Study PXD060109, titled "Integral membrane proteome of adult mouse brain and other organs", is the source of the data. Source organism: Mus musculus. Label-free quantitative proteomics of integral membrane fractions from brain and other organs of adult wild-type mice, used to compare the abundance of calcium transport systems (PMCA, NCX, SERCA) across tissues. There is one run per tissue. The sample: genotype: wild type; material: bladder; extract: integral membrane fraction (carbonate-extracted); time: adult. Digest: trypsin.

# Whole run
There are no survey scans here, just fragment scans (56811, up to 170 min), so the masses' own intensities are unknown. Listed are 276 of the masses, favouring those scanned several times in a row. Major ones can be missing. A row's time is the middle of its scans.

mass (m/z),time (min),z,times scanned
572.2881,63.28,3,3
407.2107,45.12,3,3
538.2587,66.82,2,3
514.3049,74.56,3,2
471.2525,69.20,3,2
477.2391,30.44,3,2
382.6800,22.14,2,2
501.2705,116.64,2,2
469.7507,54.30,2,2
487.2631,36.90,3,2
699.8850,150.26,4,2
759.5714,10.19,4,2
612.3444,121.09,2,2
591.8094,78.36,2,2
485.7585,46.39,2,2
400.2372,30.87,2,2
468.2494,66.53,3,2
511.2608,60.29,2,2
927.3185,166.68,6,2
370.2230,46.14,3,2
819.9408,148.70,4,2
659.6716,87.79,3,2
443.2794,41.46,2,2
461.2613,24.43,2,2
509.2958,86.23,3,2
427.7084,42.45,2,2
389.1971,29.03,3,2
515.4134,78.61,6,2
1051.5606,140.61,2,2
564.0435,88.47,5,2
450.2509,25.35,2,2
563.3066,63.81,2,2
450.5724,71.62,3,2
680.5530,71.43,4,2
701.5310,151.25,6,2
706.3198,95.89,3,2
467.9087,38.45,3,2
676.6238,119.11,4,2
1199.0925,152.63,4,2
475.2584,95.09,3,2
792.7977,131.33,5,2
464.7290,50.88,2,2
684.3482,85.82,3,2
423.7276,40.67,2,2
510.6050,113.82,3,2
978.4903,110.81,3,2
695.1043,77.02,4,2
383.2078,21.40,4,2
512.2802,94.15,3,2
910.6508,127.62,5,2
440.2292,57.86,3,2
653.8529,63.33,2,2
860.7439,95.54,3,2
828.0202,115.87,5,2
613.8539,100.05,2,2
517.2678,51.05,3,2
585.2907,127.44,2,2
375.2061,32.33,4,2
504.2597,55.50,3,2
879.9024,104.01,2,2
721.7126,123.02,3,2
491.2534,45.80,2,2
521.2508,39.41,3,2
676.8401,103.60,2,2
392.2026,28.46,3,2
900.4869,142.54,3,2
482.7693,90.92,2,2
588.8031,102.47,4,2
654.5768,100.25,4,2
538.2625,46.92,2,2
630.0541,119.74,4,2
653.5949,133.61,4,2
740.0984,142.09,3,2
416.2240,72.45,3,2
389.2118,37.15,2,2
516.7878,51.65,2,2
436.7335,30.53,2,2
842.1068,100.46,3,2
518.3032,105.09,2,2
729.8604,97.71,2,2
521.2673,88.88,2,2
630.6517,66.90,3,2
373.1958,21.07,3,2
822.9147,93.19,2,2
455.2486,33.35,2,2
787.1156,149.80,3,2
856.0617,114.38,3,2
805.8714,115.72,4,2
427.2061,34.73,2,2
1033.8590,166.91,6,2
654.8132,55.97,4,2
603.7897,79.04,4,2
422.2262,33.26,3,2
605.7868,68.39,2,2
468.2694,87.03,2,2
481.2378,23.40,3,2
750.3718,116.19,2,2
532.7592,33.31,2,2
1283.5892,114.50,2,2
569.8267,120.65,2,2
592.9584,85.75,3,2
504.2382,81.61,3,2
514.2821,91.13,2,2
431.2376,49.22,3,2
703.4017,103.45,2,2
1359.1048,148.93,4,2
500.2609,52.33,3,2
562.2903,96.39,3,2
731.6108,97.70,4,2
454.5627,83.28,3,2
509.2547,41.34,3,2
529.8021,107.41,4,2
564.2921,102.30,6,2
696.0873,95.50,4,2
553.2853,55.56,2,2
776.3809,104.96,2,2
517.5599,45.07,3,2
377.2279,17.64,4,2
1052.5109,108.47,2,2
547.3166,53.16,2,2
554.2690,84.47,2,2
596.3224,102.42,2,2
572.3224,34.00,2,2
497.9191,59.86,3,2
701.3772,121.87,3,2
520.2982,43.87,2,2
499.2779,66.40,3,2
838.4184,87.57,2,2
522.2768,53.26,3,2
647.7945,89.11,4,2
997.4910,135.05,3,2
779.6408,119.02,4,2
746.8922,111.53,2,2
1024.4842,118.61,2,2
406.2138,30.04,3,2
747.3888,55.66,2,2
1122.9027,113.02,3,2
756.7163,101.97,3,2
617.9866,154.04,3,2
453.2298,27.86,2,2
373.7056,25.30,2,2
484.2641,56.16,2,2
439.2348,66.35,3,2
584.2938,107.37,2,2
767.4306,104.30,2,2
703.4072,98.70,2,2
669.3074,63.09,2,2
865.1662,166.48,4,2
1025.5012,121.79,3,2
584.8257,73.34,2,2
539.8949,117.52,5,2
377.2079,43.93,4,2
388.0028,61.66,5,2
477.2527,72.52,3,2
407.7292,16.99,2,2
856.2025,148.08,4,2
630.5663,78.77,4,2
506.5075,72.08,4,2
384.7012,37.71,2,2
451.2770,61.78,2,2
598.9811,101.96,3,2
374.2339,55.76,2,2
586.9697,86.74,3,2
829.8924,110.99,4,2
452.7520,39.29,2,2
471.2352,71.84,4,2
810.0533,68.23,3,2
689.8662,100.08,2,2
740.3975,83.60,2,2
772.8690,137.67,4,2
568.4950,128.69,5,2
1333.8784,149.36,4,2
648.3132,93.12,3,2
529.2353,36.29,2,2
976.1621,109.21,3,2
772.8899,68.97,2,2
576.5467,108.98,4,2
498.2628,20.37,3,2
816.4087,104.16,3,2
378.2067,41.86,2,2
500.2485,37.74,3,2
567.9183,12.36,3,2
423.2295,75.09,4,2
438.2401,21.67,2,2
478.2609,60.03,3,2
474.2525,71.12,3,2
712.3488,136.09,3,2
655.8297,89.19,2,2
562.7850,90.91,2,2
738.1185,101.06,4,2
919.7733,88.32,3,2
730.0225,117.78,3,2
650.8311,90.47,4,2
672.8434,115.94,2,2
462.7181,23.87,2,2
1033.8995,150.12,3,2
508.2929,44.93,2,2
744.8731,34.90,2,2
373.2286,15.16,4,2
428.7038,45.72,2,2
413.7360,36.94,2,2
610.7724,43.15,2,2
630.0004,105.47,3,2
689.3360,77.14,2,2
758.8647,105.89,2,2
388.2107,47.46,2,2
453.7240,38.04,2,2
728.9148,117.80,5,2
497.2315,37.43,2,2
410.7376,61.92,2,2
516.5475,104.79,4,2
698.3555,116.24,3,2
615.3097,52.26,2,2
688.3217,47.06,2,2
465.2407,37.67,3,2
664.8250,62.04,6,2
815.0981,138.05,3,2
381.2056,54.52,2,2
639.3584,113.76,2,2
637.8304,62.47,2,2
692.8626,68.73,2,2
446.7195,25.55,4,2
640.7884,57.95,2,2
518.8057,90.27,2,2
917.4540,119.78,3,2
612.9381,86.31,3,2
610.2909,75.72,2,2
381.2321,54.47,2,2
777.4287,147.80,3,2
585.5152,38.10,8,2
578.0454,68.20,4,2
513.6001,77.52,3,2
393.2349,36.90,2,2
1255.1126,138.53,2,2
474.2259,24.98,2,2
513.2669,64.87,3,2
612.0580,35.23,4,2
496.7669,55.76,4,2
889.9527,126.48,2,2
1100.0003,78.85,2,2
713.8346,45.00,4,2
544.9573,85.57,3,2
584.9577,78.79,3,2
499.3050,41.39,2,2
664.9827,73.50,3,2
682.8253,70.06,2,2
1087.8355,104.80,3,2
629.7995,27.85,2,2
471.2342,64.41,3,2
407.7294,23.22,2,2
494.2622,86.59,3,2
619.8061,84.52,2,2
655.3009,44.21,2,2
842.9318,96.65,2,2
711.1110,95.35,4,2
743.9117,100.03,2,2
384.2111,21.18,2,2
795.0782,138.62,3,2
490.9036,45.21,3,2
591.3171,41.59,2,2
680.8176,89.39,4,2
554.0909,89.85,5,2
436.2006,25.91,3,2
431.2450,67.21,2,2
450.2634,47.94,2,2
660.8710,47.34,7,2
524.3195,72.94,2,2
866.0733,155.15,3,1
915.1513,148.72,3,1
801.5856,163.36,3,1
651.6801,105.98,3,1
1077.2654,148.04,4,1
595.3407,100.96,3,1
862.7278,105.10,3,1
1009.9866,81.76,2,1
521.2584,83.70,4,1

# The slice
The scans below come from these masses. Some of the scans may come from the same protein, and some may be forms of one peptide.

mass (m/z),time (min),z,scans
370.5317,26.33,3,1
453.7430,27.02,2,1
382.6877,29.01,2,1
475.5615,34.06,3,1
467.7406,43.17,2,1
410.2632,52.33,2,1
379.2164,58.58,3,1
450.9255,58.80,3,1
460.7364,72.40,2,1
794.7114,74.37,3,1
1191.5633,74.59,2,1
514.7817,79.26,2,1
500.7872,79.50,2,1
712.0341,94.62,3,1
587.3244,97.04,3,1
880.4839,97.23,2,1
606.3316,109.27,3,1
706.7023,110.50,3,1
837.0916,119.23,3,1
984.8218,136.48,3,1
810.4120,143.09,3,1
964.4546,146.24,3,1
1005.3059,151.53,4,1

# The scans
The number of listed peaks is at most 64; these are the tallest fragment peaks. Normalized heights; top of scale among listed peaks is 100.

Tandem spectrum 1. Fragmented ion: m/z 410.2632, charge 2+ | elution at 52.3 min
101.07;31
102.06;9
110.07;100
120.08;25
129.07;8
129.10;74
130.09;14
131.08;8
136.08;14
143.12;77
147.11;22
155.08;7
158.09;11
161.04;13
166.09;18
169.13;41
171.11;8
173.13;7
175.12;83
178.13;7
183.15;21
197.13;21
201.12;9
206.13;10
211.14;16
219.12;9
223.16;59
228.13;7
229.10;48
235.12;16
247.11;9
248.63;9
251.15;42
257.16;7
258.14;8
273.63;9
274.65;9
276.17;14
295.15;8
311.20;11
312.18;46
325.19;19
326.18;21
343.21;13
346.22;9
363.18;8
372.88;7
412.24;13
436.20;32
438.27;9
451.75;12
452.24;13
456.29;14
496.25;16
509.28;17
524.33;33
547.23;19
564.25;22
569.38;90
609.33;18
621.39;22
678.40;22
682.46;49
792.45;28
What it could be:
1) HLLLPAR: 99%
Source protein: Myotonin-protein kinase (Dmpk, P54265)
Annotation: immonium H 110.07; y5 569.38; y1 175.12; a2 223.16; y6 682.46; b2 251.15; y3-17 326.18; y4 456.29; y3 343.21; y1-17 158.09; b3-18 346.22
Probably co-isolated: LPVQNGPIVHR/3 at m/z 410.58, with b2 211.14; y2 312.18; b4 438.27; y4 524.33; b6 609.33; y6 678.40; y7 792.45

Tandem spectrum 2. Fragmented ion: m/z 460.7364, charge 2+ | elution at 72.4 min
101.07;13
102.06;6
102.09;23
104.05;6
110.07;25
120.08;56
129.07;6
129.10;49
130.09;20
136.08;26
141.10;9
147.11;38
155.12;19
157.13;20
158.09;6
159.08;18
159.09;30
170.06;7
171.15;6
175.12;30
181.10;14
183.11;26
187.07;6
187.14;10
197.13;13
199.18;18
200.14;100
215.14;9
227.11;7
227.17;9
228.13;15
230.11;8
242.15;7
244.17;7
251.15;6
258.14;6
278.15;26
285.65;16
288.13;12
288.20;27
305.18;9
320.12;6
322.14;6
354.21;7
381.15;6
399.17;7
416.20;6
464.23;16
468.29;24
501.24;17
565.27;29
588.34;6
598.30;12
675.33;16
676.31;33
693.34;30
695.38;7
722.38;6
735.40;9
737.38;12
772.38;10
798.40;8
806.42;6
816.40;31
What it could be:
1) NLQTWMK: 99%
Source protein: Aldehyde dehydrogenase family 3 member B2 (Aldh3b2, E9Q3E1) (or a close relative)
Annotation: a2 200.14; y1-18 129.10; y1 147.11; y5-17 676.31; immonium W 159.09; y5 693.34; y4 565.27; y2 278.15; y1-17 130.09; y3 464.23; y5-18 675.33; b2 228.13; immonium Q 101.07; y6 806.42; immonium M 104.05

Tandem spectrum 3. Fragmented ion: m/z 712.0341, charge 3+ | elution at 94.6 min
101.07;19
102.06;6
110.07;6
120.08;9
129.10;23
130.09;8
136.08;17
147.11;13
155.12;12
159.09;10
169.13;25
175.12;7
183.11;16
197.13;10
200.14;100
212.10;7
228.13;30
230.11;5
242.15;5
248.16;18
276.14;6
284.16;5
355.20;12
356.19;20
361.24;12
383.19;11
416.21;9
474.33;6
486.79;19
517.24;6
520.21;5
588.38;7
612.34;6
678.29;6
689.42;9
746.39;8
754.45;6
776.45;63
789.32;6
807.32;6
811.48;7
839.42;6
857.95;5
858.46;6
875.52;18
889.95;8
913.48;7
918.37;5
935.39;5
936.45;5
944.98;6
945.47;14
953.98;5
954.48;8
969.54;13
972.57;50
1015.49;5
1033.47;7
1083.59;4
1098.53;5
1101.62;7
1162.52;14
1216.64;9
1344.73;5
What it could be:
1) NLQTWM[Oxidation]KDEPVSTNLLTK: 99%
Source protein: Aldehyde dehydrogenase family 3 member B2 (Aldh3b2, E9Q3E1) (or a close relative)
Annotation: a2 200.14; y7 776.45; y9 972.57; b2 228.13; PV-28 internal 169.13; y1-18 129.10; b3 356.19; y9^2 486.79; immonium Q 101.07; y2 248.16; y8 875.52; y16-17^2 945.47; b9 1162.52; y1 147.11; y3 361.24; immonium W 159.09; PV internal 197.13; y11 1216.64; y6 689.42; STNL internal 416.21; y1-17 130.09; y13^2 746.39; y15^2 889.95; b8 1033.47; y5 588.38; y10 1101.62; QT-18 internal 212.10; y16-18^2 944.98; b8^2 517.24; y4 474.33; y14^2 839.42; immonium E 102.06; M[Oxidation]K internal 276.14; y16^2 953.98; QT internal 230.11; y12 1344.73; LQ internal 242.15; y15-64^2 857.95; M[Oxidation]KDE internal 520.21; PVS internal 284.16; y10-18 1083.59

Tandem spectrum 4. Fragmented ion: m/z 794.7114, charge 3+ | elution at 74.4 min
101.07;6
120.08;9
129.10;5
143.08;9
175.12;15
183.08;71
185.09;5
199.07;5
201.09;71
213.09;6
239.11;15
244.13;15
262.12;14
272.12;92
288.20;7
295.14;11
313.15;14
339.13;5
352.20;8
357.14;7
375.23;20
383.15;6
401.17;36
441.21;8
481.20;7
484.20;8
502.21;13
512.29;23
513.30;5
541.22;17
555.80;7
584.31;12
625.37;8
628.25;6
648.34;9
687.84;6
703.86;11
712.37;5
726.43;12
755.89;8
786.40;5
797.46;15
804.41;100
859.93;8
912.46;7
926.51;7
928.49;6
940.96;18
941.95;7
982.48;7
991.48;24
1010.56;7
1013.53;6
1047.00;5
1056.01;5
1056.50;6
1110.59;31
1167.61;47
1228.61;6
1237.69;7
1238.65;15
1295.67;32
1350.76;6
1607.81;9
What it could be:
1) [Acetyl]-SAAETGSEPSQGAGPSEATLHSLR: 99%
Source protein: Aldehyde dehydrogenase family 3 member B2 (Aldh3b2, E9Q3E1)
Annotation: y16^2 804.41; b3 272.12; b2-18 183.08; b2 201.09; y11 1167.61; b4 401.17; y13 1295.67; y10 1110.59; y20^2 991.48; y4 512.29; y3 375.23; y19^2 940.96; b6-18 541.22; a3 244.13; y7 797.46; y12 1238.65; y1 175.12; PSQ internal 313.15; b5 502.21; y6 726.43; y11^2 584.31; y14-17^2 703.86; PSQ-18 internal 295.14; AA internal 143.08; y16 1607.81; y13^2 648.34; y17-18^2 859.93; TLH internal 352.20; y15^2 755.89; b5-18 484.20; PSQGA internal 441.21; y5 625.37; y8 926.51; y18^2 912.46; y10^2 555.80; y20-18^2 982.48; y2 288.20; y9 1013.53; b7-18 628.25; immonium Q 101.07; b4-18 383.15; y21^2 1056.01; y21-18^2 1047.00; y14^2 712.37; PS internal 185.09

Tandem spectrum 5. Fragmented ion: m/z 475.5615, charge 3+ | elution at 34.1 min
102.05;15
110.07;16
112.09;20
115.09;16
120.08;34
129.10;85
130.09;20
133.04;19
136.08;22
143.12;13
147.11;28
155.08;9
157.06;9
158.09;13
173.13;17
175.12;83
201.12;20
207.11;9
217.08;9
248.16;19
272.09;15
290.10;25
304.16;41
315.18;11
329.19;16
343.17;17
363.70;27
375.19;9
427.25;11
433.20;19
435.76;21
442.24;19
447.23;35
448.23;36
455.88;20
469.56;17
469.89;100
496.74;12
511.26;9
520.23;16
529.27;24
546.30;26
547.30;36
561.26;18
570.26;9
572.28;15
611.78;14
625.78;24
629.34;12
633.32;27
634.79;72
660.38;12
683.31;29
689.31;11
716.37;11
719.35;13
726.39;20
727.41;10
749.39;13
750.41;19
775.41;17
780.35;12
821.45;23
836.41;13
What it could be:
1) RGEVSC[Carbamidomethyl]FREER: 99%
Source protein: Myotonin-protein kinase (Dmpk, P54265)
Annotation: p-17^3 469.89; y1 175.12; y10^2 634.79; y2 304.16; immonium F 120.08; b5 529.27; b10^2 625.78; immonium R-17 112.09; b4 442.24; immonium C(cam) 133.04; y3 433.20; b9^2 561.26; b3 343.17; p-18^3 469.56; y4-17 572.28; immonium E 102.05; y1-17 158.09; y5-17 719.35; b8^2 496.74; b6 689.31; a3 315.18; b5-18 511.26

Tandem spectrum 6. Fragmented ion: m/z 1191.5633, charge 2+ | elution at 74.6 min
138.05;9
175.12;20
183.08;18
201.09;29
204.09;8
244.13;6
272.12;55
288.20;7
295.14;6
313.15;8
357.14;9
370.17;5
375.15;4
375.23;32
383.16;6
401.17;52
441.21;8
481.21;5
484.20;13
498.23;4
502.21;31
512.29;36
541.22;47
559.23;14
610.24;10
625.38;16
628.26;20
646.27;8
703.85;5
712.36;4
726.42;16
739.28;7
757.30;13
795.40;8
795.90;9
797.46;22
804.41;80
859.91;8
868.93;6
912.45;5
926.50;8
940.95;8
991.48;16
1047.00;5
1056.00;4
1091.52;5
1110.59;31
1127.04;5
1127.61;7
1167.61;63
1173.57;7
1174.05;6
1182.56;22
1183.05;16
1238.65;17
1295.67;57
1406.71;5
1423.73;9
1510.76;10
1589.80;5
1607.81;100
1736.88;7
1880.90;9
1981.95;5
Same neutral mass as scan 4, at another charge and at about the same time. The peaks in common include scan 4's y12, y13, y16, y16^2, y18^2, y19^2, y20^2 and y21^2.
What it could be:
1) [Acetyl]-SAAETGSEPSQGAGPSEATLHSLR: 99%
Source protein: Aldehyde dehydrogenase family 3 member B2 (Aldh3b2, E9Q3E1)
Annotation: y16 1607.81; y16^2 804.41; y11 1167.61; y13 1295.67; b3 272.12; b4 401.17; b6-18 541.22; y4 512.29; y3 375.23; b5 502.21; y10 1110.59; b2 201.09; y7 797.46; p-18^2 1182.56; b7-18 628.26; y1 175.12; b2-18 183.08; y12 1238.65; p-17^2 1183.05; y5 625.38; y20^2 991.48; y6 726.42; b6 559.23; b5-18 484.20; b8-18 757.30; y15 1510.76; y19 1880.90; y16-17^2 795.90; y14 1423.73; y19^2 940.95; b7 646.27; PSQ internal 313.15; y16-18^2 795.40; y8 926.50; PSQGA internal 441.21; y2 288.20; a3 244.13; PSQ-18 internal 295.14; b4-18 383.16; y17^2 868.93; y14-17^2 703.85; y22^2 1091.52; PSQG internal 370.17; y16-18 1589.80; y18^2 912.45; y14-17 1406.71; y20 1981.95; y23^2 1127.04; y21-18^2 1047.00; y21^2 1056.00; PSQGAG internal 498.23; ETGS internal 375.15

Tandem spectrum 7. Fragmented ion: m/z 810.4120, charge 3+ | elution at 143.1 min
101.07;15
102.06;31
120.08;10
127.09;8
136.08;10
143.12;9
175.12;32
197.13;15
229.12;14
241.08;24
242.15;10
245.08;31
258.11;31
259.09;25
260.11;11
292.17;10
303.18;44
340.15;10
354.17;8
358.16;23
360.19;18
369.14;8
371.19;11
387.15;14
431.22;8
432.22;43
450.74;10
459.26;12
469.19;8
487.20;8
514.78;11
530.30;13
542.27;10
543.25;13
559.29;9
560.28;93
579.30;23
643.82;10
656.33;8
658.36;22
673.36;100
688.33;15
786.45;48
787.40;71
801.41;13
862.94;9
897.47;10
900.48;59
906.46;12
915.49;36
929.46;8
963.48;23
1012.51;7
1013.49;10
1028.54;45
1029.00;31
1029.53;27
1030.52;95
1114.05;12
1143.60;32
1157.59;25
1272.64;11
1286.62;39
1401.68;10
What it could be:
1) VPYVAQEIQEEIDELLQEQR: 95%
Source protein: Amyloid beta precursor like protein 2 (Aplp2, Q06335)
Annotation: y5 673.36; y8 1030.52; y4 560.28; b7 787.40; b8 900.48; y6 786.45; b9 1028.54; y2 303.18; y3 432.22; b11 1286.62; y7 915.49; y9 1143.60; y1 175.12; immonium E 102.06; DE internal 245.08; QE internal 258.11; EE internal 259.09; b10 1157.59; EE-18 internal 241.08; EID internal 358.16; b6 658.36; b3 360.19; b2 197.13; immonium Q 101.07; PYVAQE internal 688.33; ID internal 229.12; QEE internal 387.15; y4-17 543.25; b5 530.30; b4 459.26; y10 1272.64; QEI internal 371.19; y11 1401.68; y4-18 542.27; y8-17 1013.49; IQ internal 242.15; y7-18 897.47; immonium Y 136.08; EID-18 internal 340.15; PYVAQ internal 559.29; y5-17 656.33; QEE-18 internal 369.14; EEID internal 487.20; y8-18 1012.51

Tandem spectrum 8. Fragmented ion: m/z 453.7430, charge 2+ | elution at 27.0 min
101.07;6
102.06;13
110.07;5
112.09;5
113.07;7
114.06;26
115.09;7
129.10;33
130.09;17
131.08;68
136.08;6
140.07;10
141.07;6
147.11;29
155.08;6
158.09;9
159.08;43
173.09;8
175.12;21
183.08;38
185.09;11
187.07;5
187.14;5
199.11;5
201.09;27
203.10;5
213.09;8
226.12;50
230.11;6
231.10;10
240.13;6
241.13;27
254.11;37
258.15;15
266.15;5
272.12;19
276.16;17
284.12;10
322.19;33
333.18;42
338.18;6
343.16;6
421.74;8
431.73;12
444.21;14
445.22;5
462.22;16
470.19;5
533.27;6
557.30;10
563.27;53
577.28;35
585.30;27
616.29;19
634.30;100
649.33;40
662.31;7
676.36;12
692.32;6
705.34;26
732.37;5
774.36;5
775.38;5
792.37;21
What it could be:
1) TRPTEFR: 80%
Source protein: Aldehyde dehydrogenase family 3 member B2 (Aldh3b2, E9Q3E1), if the peptide is right
Annotation: y5 649.33; y2 322.19; b5 585.30; b2-17 241.13; y1 175.12; immonium E 102.06; a5 557.30; y1-17 158.09; b3-17 338.18; b6 732.37; immonium R-17 112.09

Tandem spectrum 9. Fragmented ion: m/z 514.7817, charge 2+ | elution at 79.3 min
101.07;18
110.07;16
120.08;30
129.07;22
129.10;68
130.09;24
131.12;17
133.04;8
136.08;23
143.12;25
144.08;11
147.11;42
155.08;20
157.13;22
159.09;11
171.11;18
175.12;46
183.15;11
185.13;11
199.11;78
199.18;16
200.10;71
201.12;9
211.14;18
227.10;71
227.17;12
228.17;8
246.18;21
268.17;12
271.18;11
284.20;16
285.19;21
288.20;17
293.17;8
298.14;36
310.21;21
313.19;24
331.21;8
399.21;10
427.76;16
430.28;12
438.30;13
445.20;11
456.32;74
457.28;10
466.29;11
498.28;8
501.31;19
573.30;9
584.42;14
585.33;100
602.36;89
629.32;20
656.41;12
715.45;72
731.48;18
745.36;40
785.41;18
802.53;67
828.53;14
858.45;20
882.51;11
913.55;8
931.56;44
What it could be:
1) GLLC[Carbamidomethyl]PAEIR: 98%
Source protein: Myotonin-protein kinase (Dmpk, P54265)
Annotation: y5 585.33; y1 175.12; y6 745.36; a2 143.12; y7 858.45; b2 171.11; y2 288.20; b3 284.20; y2-17 271.18; immonium C(cam) 133.04; y5^2 293.17
Probably co-isolated: GAALITAVGVR/2 at m/z 514.32, with b2 129.07; b3 200.10; b4 313.19; y3 331.21; y4 430.28; y5 501.31; y6 602.36; y7 715.45; y8 828.53

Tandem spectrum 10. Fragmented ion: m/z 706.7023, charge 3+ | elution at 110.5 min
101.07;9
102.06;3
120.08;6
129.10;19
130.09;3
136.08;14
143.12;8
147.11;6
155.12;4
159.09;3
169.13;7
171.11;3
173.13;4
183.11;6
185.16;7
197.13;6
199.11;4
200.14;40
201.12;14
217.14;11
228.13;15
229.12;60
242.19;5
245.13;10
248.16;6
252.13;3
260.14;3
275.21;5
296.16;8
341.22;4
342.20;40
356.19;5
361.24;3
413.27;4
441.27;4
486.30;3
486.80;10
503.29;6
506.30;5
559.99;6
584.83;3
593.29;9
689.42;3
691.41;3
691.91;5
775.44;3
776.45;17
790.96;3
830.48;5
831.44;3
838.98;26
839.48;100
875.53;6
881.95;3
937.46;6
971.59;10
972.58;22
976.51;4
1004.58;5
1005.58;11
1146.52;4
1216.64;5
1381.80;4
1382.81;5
Relative to scan 3, the neutral mass is about 16.00 Da lighter. Recurring here: scan 3's y2, y3, y6, y7, y8, y9, y9^2 and y11. Moved by the same mass, divided by the ion's charge: that scan's b9 to 1146.52, y14^2 to 831.44, y15^2 to 881.95.
What it could be:
1) NLQTWMKDEPVSTNLLTK: 99%
Source protein: Aldehyde dehydrogenase family 3 member B2 (Aldh3b2, E9Q3E1) (or a close relative)
Annotation: a2 200.14; y9 972.58; y1-18 129.10; y7 776.45; b2 228.13; y9^2 486.80; immonium Q 101.07; y1 147.11; y8 875.53; y16-17^2 937.46; y2 248.16; b3 356.19; y11 1216.64; b9 1146.52; NLL internal 341.22; immonium W 159.09; y6 689.42; y1-17 130.09; y3 361.24; y14^2 831.44; immonium E 102.06; y15^2 881.95
Probably co-isolated: VELVPPTPAEIPTAIQSVKK/3 at m/z 706.41, with b2 229.12; y2 275.21; b3 342.20; b4 441.27; y9 971.59; y13 1381.80

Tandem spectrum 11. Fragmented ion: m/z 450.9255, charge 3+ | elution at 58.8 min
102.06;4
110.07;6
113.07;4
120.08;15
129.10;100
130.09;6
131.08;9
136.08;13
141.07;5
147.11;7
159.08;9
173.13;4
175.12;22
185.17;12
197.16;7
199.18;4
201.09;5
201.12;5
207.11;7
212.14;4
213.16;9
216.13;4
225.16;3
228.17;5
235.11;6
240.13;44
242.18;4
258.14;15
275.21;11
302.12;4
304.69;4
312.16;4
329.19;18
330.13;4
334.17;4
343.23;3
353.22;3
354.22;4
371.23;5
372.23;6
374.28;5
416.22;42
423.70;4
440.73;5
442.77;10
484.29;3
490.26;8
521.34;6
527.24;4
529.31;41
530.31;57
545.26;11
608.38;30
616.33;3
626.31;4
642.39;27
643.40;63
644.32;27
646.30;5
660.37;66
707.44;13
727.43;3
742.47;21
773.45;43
What it could be:
1) SKAEEVVSFVKK: 99%
Source protein: FUN14 domain-containing protein 2 (Fundc2, Q9D6K8)
Annotation: y1-18 129.10; y5 608.38; b6 644.32; immonium F 120.08; y6 707.44; b5 545.26; y2 275.21; y1 147.11; y4 521.34; y1-17 130.09; y3 374.28; b2 216.13; y6^2 354.22; b6-18 626.31; b5-18 527.24; y5^2 304.69; immonium E 102.06; a6 616.33
Probably co-isolated: GTVLLSGPR/2 at m/z 450.27, with b2 159.08; y1 175.12; b3 258.14; y3 329.19; b4 371.23; y4 416.22; y5 529.31; y6 642.39

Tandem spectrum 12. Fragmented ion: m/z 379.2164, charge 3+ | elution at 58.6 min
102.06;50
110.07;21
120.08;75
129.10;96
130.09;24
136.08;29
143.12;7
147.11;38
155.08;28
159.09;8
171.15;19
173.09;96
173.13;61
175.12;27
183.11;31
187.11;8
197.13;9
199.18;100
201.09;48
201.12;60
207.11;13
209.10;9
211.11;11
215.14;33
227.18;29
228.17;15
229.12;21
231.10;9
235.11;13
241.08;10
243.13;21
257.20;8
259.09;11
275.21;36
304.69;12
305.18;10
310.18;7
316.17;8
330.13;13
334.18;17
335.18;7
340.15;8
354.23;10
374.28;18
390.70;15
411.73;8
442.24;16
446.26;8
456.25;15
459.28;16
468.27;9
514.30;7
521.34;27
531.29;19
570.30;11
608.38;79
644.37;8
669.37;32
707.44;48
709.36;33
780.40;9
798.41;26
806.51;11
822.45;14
Against scan 11, the neutral mass is about 215.13 Da lighter. Shared peaks include that scan's y1, y2, y3, y4, y5, y5^2, y6 and y6^2. Shifted by that mass: scan 11's b5 to 330.13 (b3 here).
What it could be:
1) AEEVVSFVKK: 99%
Source protein: FUN14 domain-containing protein 2 (Fundc2, Q9D6K8)
Annotation: a2 173.09; y1-18 129.10; y5 608.38; immonium F 120.08; immonium E 102.06; b2 201.09; y6 707.44; y1 147.11; y2 275.21; y4 521.34; y1-17 130.09; y3 374.28; VSF internal 334.18; y8-18^2 459.28; b3 330.13; y5^2 304.69; y7 806.51; y6^2 354.23; VSF-18 internal 316.17; y2-18 257.20

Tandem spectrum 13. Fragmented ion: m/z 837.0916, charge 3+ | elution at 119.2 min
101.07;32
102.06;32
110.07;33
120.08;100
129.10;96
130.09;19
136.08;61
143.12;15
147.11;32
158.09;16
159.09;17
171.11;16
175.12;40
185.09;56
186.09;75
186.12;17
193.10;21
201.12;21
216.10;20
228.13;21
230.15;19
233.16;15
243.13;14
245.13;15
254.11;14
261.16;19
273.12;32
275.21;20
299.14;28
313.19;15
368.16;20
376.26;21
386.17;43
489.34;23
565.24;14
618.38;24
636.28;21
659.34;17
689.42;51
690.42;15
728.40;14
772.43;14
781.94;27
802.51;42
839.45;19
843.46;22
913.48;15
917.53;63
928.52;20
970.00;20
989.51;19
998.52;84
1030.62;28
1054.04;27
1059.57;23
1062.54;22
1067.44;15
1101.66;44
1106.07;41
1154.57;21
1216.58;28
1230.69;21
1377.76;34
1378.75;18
What it could be:
1) [Acetyl]-AANSQGNFDGKFEALDLAELTKK: 99%
Source protein: FUN14 domain-containing protein 2 (Fundc2, Q9D6K8)
Annotation: immonium F 120.08; y1-18 129.10; y18^2 998.52; AN internal 186.09; y8 917.53; b2 185.09; y6 689.42; y10 1101.66; b4 386.17; y7 802.51; y20^2 1106.07; y12 1377.76; immonium Q 101.07; immonium E 102.06; ANS internal 273.12; y1 147.11; b3 299.14; y9 1030.62; y19-17^2 1054.04; y14^2 781.94; y5 618.38; y4 489.34; y19^2 1062.54; y3 376.26; y11 1230.69; y21-17^2 1154.57; y2 275.21; y17^2 970.00; SQ internal 216.10; b4-18 368.16; y1-17 130.09; y15^2 839.45; y18-18^2 989.51; TK internal 230.15; GK internal 186.12; AN-28 internal 158.09; EL internal 243.13

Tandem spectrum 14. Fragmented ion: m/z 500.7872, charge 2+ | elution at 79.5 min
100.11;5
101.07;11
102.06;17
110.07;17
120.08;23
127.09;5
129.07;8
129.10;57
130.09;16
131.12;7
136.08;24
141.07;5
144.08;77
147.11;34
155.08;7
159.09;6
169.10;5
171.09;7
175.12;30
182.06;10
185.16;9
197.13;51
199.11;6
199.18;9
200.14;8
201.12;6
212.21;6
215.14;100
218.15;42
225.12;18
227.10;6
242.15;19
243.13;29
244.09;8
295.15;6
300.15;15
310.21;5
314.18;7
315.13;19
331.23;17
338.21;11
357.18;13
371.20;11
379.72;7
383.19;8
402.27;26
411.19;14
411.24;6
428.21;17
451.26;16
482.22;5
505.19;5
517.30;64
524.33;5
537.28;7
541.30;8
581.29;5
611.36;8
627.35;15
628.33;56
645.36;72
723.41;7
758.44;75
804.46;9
What it could be:
1) ELLQDALAK: 99%
Source protein: Aldehyde dehydrogenase family 3 member B2 (Aldh3b2, E9Q3E1)
Annotation: a2 215.14; y7 758.44; y6 645.36; y5 517.30; y1-18 129.10; y6-17 628.33; y2 218.15; y1 147.11; b2 243.13; y4 402.27; LQ internal 242.15; QDA internal 315.13; b2-18 225.12; LQDA internal 428.21; y3 331.23; a1 102.06; y1-17 130.09; y6-18 627.35; DAL internal 300.15; LQD internal 357.18; b3-18 338.21; immonium Q 101.07; y2-18 200.14; QD internal 244.09; y7^2 379.72; y6-18^2 314.18; y2-17 201.12; b5-18 581.29

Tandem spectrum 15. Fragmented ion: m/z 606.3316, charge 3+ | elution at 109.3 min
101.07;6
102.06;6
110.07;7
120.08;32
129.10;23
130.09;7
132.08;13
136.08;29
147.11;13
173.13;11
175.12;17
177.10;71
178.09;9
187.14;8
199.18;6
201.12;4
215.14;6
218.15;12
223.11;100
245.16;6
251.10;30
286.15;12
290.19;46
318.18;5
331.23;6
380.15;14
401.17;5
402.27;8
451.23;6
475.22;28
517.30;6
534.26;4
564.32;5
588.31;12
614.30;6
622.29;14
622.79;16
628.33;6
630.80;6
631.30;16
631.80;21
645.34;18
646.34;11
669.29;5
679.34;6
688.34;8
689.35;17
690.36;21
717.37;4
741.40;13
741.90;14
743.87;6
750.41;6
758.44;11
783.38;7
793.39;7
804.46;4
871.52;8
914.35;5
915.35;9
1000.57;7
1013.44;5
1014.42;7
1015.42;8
Against scan 14, this peptide measures about 816.41 Da heavier. Recurring here: that scan's y1, y2, y3, y4, y5 and y7.
What it could be:
1) [Carbamidomethyl]-FLQENKELLQDALAK: 70%
Source protein: Aldehyde dehydrogenase family 3 member B2 (Aldh3b2, E9Q3E1), if the peptide is right
Annotation: a1 177.10; a2 290.19; immonium F 120.08; y1-18 129.10; y13-17^2 741.90; y13-18^2 741.40; y1 147.11; y2 218.15; y7 758.44; y8 871.52; y4 402.27; y9 1000.57; y1-17 130.09; immonium Q 101.07; y5 517.30; y6-17 628.33; y13^2 750.41; immonium E 102.06; y3 331.23; b2 318.18; y2-17 201.12

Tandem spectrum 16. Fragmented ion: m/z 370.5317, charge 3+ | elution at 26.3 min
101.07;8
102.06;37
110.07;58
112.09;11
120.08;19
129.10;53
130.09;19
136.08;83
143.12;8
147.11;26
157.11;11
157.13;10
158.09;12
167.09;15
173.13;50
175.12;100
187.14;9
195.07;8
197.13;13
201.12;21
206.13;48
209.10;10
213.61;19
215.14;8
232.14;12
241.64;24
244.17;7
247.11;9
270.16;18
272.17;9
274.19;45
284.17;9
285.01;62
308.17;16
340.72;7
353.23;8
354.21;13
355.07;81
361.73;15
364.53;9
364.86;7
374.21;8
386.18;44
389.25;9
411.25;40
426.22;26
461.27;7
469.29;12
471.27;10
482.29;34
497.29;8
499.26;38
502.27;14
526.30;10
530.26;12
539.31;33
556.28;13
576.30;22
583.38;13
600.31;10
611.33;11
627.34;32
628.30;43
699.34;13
What it could be:
1) NRDLEAHVR: 99%
Source protein: Myotonin-protein kinase (Dmpk, P54265)
Annotation: y1 175.12; immonium H 110.07; y3^2 206.13; y2 274.19; b3 386.18; b5 628.30; y3 411.25; b4 499.26; immonium E 102.06; y4 482.29; y4^2 241.64; b6 699.34; y1-17 158.09; y5 611.33; immonium R-17 112.09; y1-18 157.11; a5 600.31; a4 471.27; p-18^3 364.53; p-17^3 364.86

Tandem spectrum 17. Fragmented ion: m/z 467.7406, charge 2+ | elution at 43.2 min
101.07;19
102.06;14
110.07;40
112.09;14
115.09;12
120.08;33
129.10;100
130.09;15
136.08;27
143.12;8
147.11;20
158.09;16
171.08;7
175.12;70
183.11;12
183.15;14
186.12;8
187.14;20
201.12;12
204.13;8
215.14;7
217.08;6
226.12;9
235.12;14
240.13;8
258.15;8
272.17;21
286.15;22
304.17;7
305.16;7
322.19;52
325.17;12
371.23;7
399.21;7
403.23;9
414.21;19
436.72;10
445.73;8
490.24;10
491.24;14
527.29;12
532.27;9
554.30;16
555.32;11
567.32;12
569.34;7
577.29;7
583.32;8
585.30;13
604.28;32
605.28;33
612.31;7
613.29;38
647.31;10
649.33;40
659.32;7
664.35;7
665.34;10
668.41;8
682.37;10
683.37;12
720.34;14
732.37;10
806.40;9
What it could be:
1) [Formyl]-TRPTEFR: 70%
2) T[Formyl]RPTEFR: 10%
The fragments leave the site open.
Source protein: Aldehyde dehydrogenase family 3 member B2 (Aldh3b2, E9Q3E1), if the peptide is right
Annotation (best match): y1 175.12; y2 322.19; y5 649.33; b5 613.29; immonium F 120.08; b2 286.15; y1-17 158.09; immonium R-17 112.09; a1 102.06; a5 585.30; y5^2 325.17; y2-17 305.16

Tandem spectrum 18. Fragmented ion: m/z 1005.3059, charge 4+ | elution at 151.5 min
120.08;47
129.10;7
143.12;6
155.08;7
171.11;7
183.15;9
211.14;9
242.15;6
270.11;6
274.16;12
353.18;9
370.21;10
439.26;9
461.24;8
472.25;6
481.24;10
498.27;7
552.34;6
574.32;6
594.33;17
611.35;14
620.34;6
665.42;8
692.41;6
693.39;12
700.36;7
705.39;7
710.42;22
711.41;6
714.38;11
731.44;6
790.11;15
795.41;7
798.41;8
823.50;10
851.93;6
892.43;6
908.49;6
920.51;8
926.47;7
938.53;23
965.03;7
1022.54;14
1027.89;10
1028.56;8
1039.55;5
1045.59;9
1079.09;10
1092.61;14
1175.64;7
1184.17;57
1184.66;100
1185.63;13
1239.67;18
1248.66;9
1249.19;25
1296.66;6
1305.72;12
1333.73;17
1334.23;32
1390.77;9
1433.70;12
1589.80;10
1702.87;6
What it could be:
1) QLQQLVLDPGFLGLEPLLDLLLGVHQELGASHLAQDK: 99%
Source protein: Myotonin-protein kinase (Dmpk, P54265)
Annotation: y22^2 1184.17; immonium F 120.08; y25^2+i 1334.23; b8 938.53; b6 710.42; b11 1239.67; y25^2 1333.73; b5-17 594.33; y19^2 1022.54; b10 1092.61; b5 611.35; y13 1433.70; b6-17 693.39; b7 823.50; b4-17 481.24; b3 370.21; y15 1589.80; y20^2 1079.09; PL-28 internal 183.15; PL internal 211.14; y23^2 1248.66; PLLD internal 439.26; b3-17 353.18; b8-18 920.51; y4 461.24; PLLDLL internal 665.42; y7 798.41; PG internal 155.08; b4 498.27; LG internal 171.11; y18^2 965.03; y9 926.47; y22-17^2 1175.64; y15^2 795.41; y1-18 129.10; b6-18 692.41; y12 1296.66; y16^2 851.93; y17^2 908.49; PLLDL internal 552.34; PGFLG internal 472.25; y5 574.32; LG-28 internal 143.12; b2 242.15; DPG internal 270.11; y16 1702.87; y10 1039.55

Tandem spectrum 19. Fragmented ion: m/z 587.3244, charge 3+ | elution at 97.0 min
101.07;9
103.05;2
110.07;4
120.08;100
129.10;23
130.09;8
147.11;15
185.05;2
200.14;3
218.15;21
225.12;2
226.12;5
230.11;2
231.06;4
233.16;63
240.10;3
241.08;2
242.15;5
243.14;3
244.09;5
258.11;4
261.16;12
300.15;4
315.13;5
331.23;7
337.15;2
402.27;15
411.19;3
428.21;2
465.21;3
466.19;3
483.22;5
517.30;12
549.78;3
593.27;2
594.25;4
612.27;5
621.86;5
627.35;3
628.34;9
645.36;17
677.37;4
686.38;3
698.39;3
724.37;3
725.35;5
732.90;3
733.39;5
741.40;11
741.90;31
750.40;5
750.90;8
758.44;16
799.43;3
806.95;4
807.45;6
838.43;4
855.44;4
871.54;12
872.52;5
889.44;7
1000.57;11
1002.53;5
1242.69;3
Compared with scan 14, this peptide measures about 759.39 Da heavier. The peaks in common include that scan's y1, y2, y3, y4, y5, y6 and y7. Shifted by that mass: that scan's b2 to 1002.53 (b8 here).
What it could be:
1) FLQENKELLQDALAK: 99%
Source protein: Aldehyde dehydrogenase family 3 member B2 (Aldh3b2, E9Q3E1)
Annotation: immonium F 120.08; a2 233.16; y13-17^2 741.90; y1-18 129.10; y2 218.15; y6 645.36; y7 758.44; y4 402.27; y1 147.11; b2 261.16; y5 517.30; y8 871.54; y9 1000.57; y6-17 628.34; immonium Q 101.07; y1-17 130.09; y13^2+i 750.90; y3 331.23; b7 889.44; y14^2+i 807.45; LQ internal 242.15; QDA internal 315.13; y13^2 750.40; y11^2 621.86; b8 1002.53; EN internal 244.09; y12-18^2 677.37; DAL internal 300.15; y14^2 806.95; QE internal 258.11; QE-18 internal 240.10; y2-18 200.14; y11 1242.69; y12^2 686.38; y6-18 627.35; NK internal 243.14; LQDA internal 428.21; QE-28 internal 230.11

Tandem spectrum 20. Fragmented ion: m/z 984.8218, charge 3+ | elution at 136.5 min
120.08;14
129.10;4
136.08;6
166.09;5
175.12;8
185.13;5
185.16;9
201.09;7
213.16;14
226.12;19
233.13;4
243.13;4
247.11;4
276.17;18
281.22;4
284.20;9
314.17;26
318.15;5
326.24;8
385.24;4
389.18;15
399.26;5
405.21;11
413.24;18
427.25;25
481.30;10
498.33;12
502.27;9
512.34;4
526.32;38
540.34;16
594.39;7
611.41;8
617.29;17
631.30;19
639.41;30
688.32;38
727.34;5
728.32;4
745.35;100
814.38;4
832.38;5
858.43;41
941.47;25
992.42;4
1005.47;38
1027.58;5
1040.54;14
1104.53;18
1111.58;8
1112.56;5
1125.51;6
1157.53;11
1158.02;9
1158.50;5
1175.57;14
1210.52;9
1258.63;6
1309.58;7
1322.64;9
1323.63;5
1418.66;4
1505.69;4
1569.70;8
What it could be:
1) VLAELLPQYLDQSC[Carbamidomethyl]FAVM[Oxidation]LGGPEETR: 99%
Source protein: Aldehyde dehydrogenase family 3 member B2 (Aldh3b2, E9Q3E1)
Annotation: y7 745.35; y8 858.43; b5 526.32; y6 688.32; y9 1005.47; b6 639.41; LAE internal 314.17; LAEL internal 427.25; y9-64 941.47; PQ internal 226.12; y5 631.30; y10 1104.53; b4 413.24; y2 276.17; PQYLD internal 617.29; PQY internal 389.18; immonium F 120.08; b2 213.16; y11 1175.57; y10-64 1040.54; a5 498.33; y20^2 1157.53; y3 405.21; y12 1322.64; a2 185.16; LPQY internal 502.27; b3 284.20; y1 175.12; y11-64 1111.58; a6 611.41; y14 1569.70; AE internal 201.09; y12-64 1258.63; immonium Y 136.08; AVM[Oxidation] internal 318.15; LA internal 185.13; y7-18 727.34; b9 1027.58; y7-17 728.32; VM[Oxidation] internal 247.11; a4 385.24; EL internal 243.13

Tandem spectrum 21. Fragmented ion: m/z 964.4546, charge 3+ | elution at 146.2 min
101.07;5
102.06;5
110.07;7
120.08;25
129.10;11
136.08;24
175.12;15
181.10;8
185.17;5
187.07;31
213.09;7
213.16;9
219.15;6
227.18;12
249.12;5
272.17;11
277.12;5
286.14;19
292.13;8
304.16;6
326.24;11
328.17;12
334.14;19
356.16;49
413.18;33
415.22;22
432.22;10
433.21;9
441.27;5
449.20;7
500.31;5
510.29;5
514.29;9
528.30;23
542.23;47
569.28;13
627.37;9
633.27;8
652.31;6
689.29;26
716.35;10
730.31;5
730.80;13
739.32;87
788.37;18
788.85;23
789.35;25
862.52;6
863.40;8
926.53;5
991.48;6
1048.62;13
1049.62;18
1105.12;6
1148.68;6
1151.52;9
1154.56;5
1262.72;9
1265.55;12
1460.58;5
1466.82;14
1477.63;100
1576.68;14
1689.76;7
What it could be:
1) C[Pyro-carbamidomethyl]LVGEFVSDVLLVPDNC[Carbamidomethyl]QFFHQER: 70%
Source protein: Amyloid beta precursor like protein 2 (Aplp2, Q06335), if the peptide is right
Annotation: y11 1477.63; y11^2 739.32; b3 356.16; b5 542.23; b4 413.18; GE internal 187.07; b6 689.29; y12^2+i 789.35; immonium F 120.08; y12^2 788.85; SDVL internal 415.22; GEF internal 334.14; VGE internal 286.14; b7 788.37; y1 175.12; y12 1576.68; y4 569.28; y11-17^2 730.80; y9 1265.55; a3 328.17; LL internal 227.18; VLL internal 326.24; y5 716.35; y3 432.22; y8 1151.52; LV internal 213.16; y9^2 633.27; PD internal 213.09; immonium H 110.07; y13 1689.76; FVSD internal 449.20; y7 991.48; y2 304.16; LV-28 internal 185.17; DVLL internal 441.27; EF-28 internal 249.12; EF internal 277.12; immonium E 102.06; y11-17 1460.58; y11-18^2 730.31; immonium Q 101.07

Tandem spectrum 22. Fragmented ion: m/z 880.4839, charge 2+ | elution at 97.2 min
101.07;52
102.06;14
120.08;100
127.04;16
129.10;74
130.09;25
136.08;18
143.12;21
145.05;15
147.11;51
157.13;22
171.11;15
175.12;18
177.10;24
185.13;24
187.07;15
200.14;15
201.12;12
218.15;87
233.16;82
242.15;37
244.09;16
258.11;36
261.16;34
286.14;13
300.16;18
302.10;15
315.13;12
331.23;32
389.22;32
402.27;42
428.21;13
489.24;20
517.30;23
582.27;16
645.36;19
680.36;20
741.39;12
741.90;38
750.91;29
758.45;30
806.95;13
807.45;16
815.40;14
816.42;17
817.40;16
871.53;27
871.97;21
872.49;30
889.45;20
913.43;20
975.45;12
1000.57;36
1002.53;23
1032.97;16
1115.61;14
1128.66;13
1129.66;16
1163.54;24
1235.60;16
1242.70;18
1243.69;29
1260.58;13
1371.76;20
Same neutral mass as scan 19, in a different charge state and at about the same time. Shared peaks include that scan's y4, y5, y6, y7, y8, y9, y11 and y14^2.
What it could be:
1) FLQENKELLQDALAK: 99%
Source protein: Aldehyde dehydrogenase family 3 member B2 (Aldh3b2, E9Q3E1)
Annotation: immonium F 120.08; y2 218.15; a2 233.16; y1-18 129.10; immonium Q 101.07; y1 147.11; y4 402.27; y13-17^2 741.90; LQ internal 242.15; y9 1000.57; QE internal 258.11; b2 261.16; y3 331.23; b3 389.22; y7 758.45; b10 1243.69; y8 871.53; y1-17 130.09; AL internal 185.13; y5 517.30; b8 1002.53; AL-28 internal 157.13; p-17^2 871.97; b7 889.45; y12 1371.76; y6 645.36; y11 1242.70; DAL internal 300.16; b14^2 807.45; EN internal 244.09; y10+i 1129.66; y2-18 200.14; DA internal 187.07; b9 1115.61; immonium E 102.06; y14^2 806.95; LQDA internal 428.21; y10 1128.66; y2-17 201.12; QDA internal 315.13; y13-18^2 741.39

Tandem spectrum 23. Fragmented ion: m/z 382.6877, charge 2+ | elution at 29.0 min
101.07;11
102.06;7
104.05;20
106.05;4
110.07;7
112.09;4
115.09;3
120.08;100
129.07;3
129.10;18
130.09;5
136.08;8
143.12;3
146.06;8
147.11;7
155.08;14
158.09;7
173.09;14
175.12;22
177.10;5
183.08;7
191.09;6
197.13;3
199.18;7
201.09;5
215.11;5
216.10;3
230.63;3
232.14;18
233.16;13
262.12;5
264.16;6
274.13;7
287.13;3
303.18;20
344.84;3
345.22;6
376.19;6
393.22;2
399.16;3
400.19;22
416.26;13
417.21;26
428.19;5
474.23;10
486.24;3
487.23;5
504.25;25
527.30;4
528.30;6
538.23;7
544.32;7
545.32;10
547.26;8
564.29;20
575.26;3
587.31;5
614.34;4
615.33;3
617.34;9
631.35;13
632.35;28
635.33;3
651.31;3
What it could be:
1) EAFNAGR: 99%
Source protein: Aldehyde dehydrogenase family 3 member B2 (Aldh3b2, E9Q3E1)
Annotation: immonium F 120.08; y1 175.12; y4-17 400.19; y3 303.18; y5 564.29; y2 232.14; a2 173.09; AG-28 internal 101.07; y5-17 547.26; y1-17 158.09; a1 102.06; y5-17^2 274.13; b2-18 183.08; FN internal 262.12; b2 201.09; y2-17 215.11; immonium R-17 112.09; AG internal 129.07

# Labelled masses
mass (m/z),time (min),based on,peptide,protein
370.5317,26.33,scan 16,NRDLEAHVR,Dmpk
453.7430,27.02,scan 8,TRPTEFR (uncertain),"Aldh3b2, if the peptide is right"
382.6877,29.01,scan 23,EAFNAGR,Aldh3b2
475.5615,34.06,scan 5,RGEVSC[Carbamidomethyl]FREER,Dmpk
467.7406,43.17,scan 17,[Formyl]-TRPTEFR (uncertain),"Aldh3b2, if the peptide is right"
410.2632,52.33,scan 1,HLLLPAR,Dmpk
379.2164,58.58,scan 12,AEEVVSFVKK,Fundc2
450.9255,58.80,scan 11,SKAEEVVSFVKK,Fundc2
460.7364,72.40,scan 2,NLQTWMK,Aldh3b2 (or a close relative)
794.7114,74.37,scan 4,[Acetyl]-SAAETGSEPSQGAGPSEATLHSLR,Aldh3b2
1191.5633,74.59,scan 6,[Acetyl]-SAAETGSEPSQGAGPSEATLHSLR,Aldh3b2
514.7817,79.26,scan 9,GLLC[Carbamidomethyl]PAEIR,Dmpk
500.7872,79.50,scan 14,ELLQDALAK,Aldh3b2
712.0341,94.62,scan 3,NLQTWM[Oxidation]KDEPVSTNLLTK,Aldh3b2 (or a close relative)
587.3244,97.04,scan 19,FLQENKELLQDALAK,Aldh3b2
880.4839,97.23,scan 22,FLQENKELLQDALAK,Aldh3b2
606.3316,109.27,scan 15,[Carbamidomethyl]-FLQENKELLQDALAK (uncertain),"Aldh3b2, if the peptide is right"
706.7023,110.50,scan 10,NLQTWMKDEPVSTNLLTK,Aldh3b2 (or a close relative)
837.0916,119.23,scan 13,[Acetyl]-AANSQGNFDGKFEALDLAELTKK,Fundc2
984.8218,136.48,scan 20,VLAELLPQYLDQSC[Carbamidomethyl]FAVM[Oxidation]LGGPEETR,Aldh3b2
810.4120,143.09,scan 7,VPYVAQEIQEEIDELLQEQR,Aplp2
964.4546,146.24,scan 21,C[Pyro-carbamidomethyl]LVGEFVSDVLLVPDNC[Carbamidomethyl]QFFHQER (uncertain),"Aplp2, if the peptide is right"
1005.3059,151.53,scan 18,QLQQLVLDPGFLGLEPLLDLLLGVHQELGASHLAQDK,Dmpk

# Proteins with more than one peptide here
- Scans 1, 5, 9, 16 and 18: 5 peptides of Myotonin-protein kinase (Dmpk, P54265). These scans cover residues 9-45, 110-120, 316-324, 512-520 and 575-581 of its 631 residues.
- Scans 2, 3, 4, 6, 10, 14, 19, 20, 22 and 23: 7 peptides of Aldehyde dehydrogenase family 3 member B2 (Aldh3b2, E9Q3E1). These scans cover residues 2-32, 49-63, 90-107 and 162-187 of its 479 residues. 2 of the peptides could also come from a close relative. Scans 8, 15 and 17 may belong here too.
- Scans 11, 12 and 13: 3 peptides of FUN14 domain-containing protein 2 (Fundc2, Q9D6K8). These scans cover residues 2-24 and 122-133 of its 151 residues.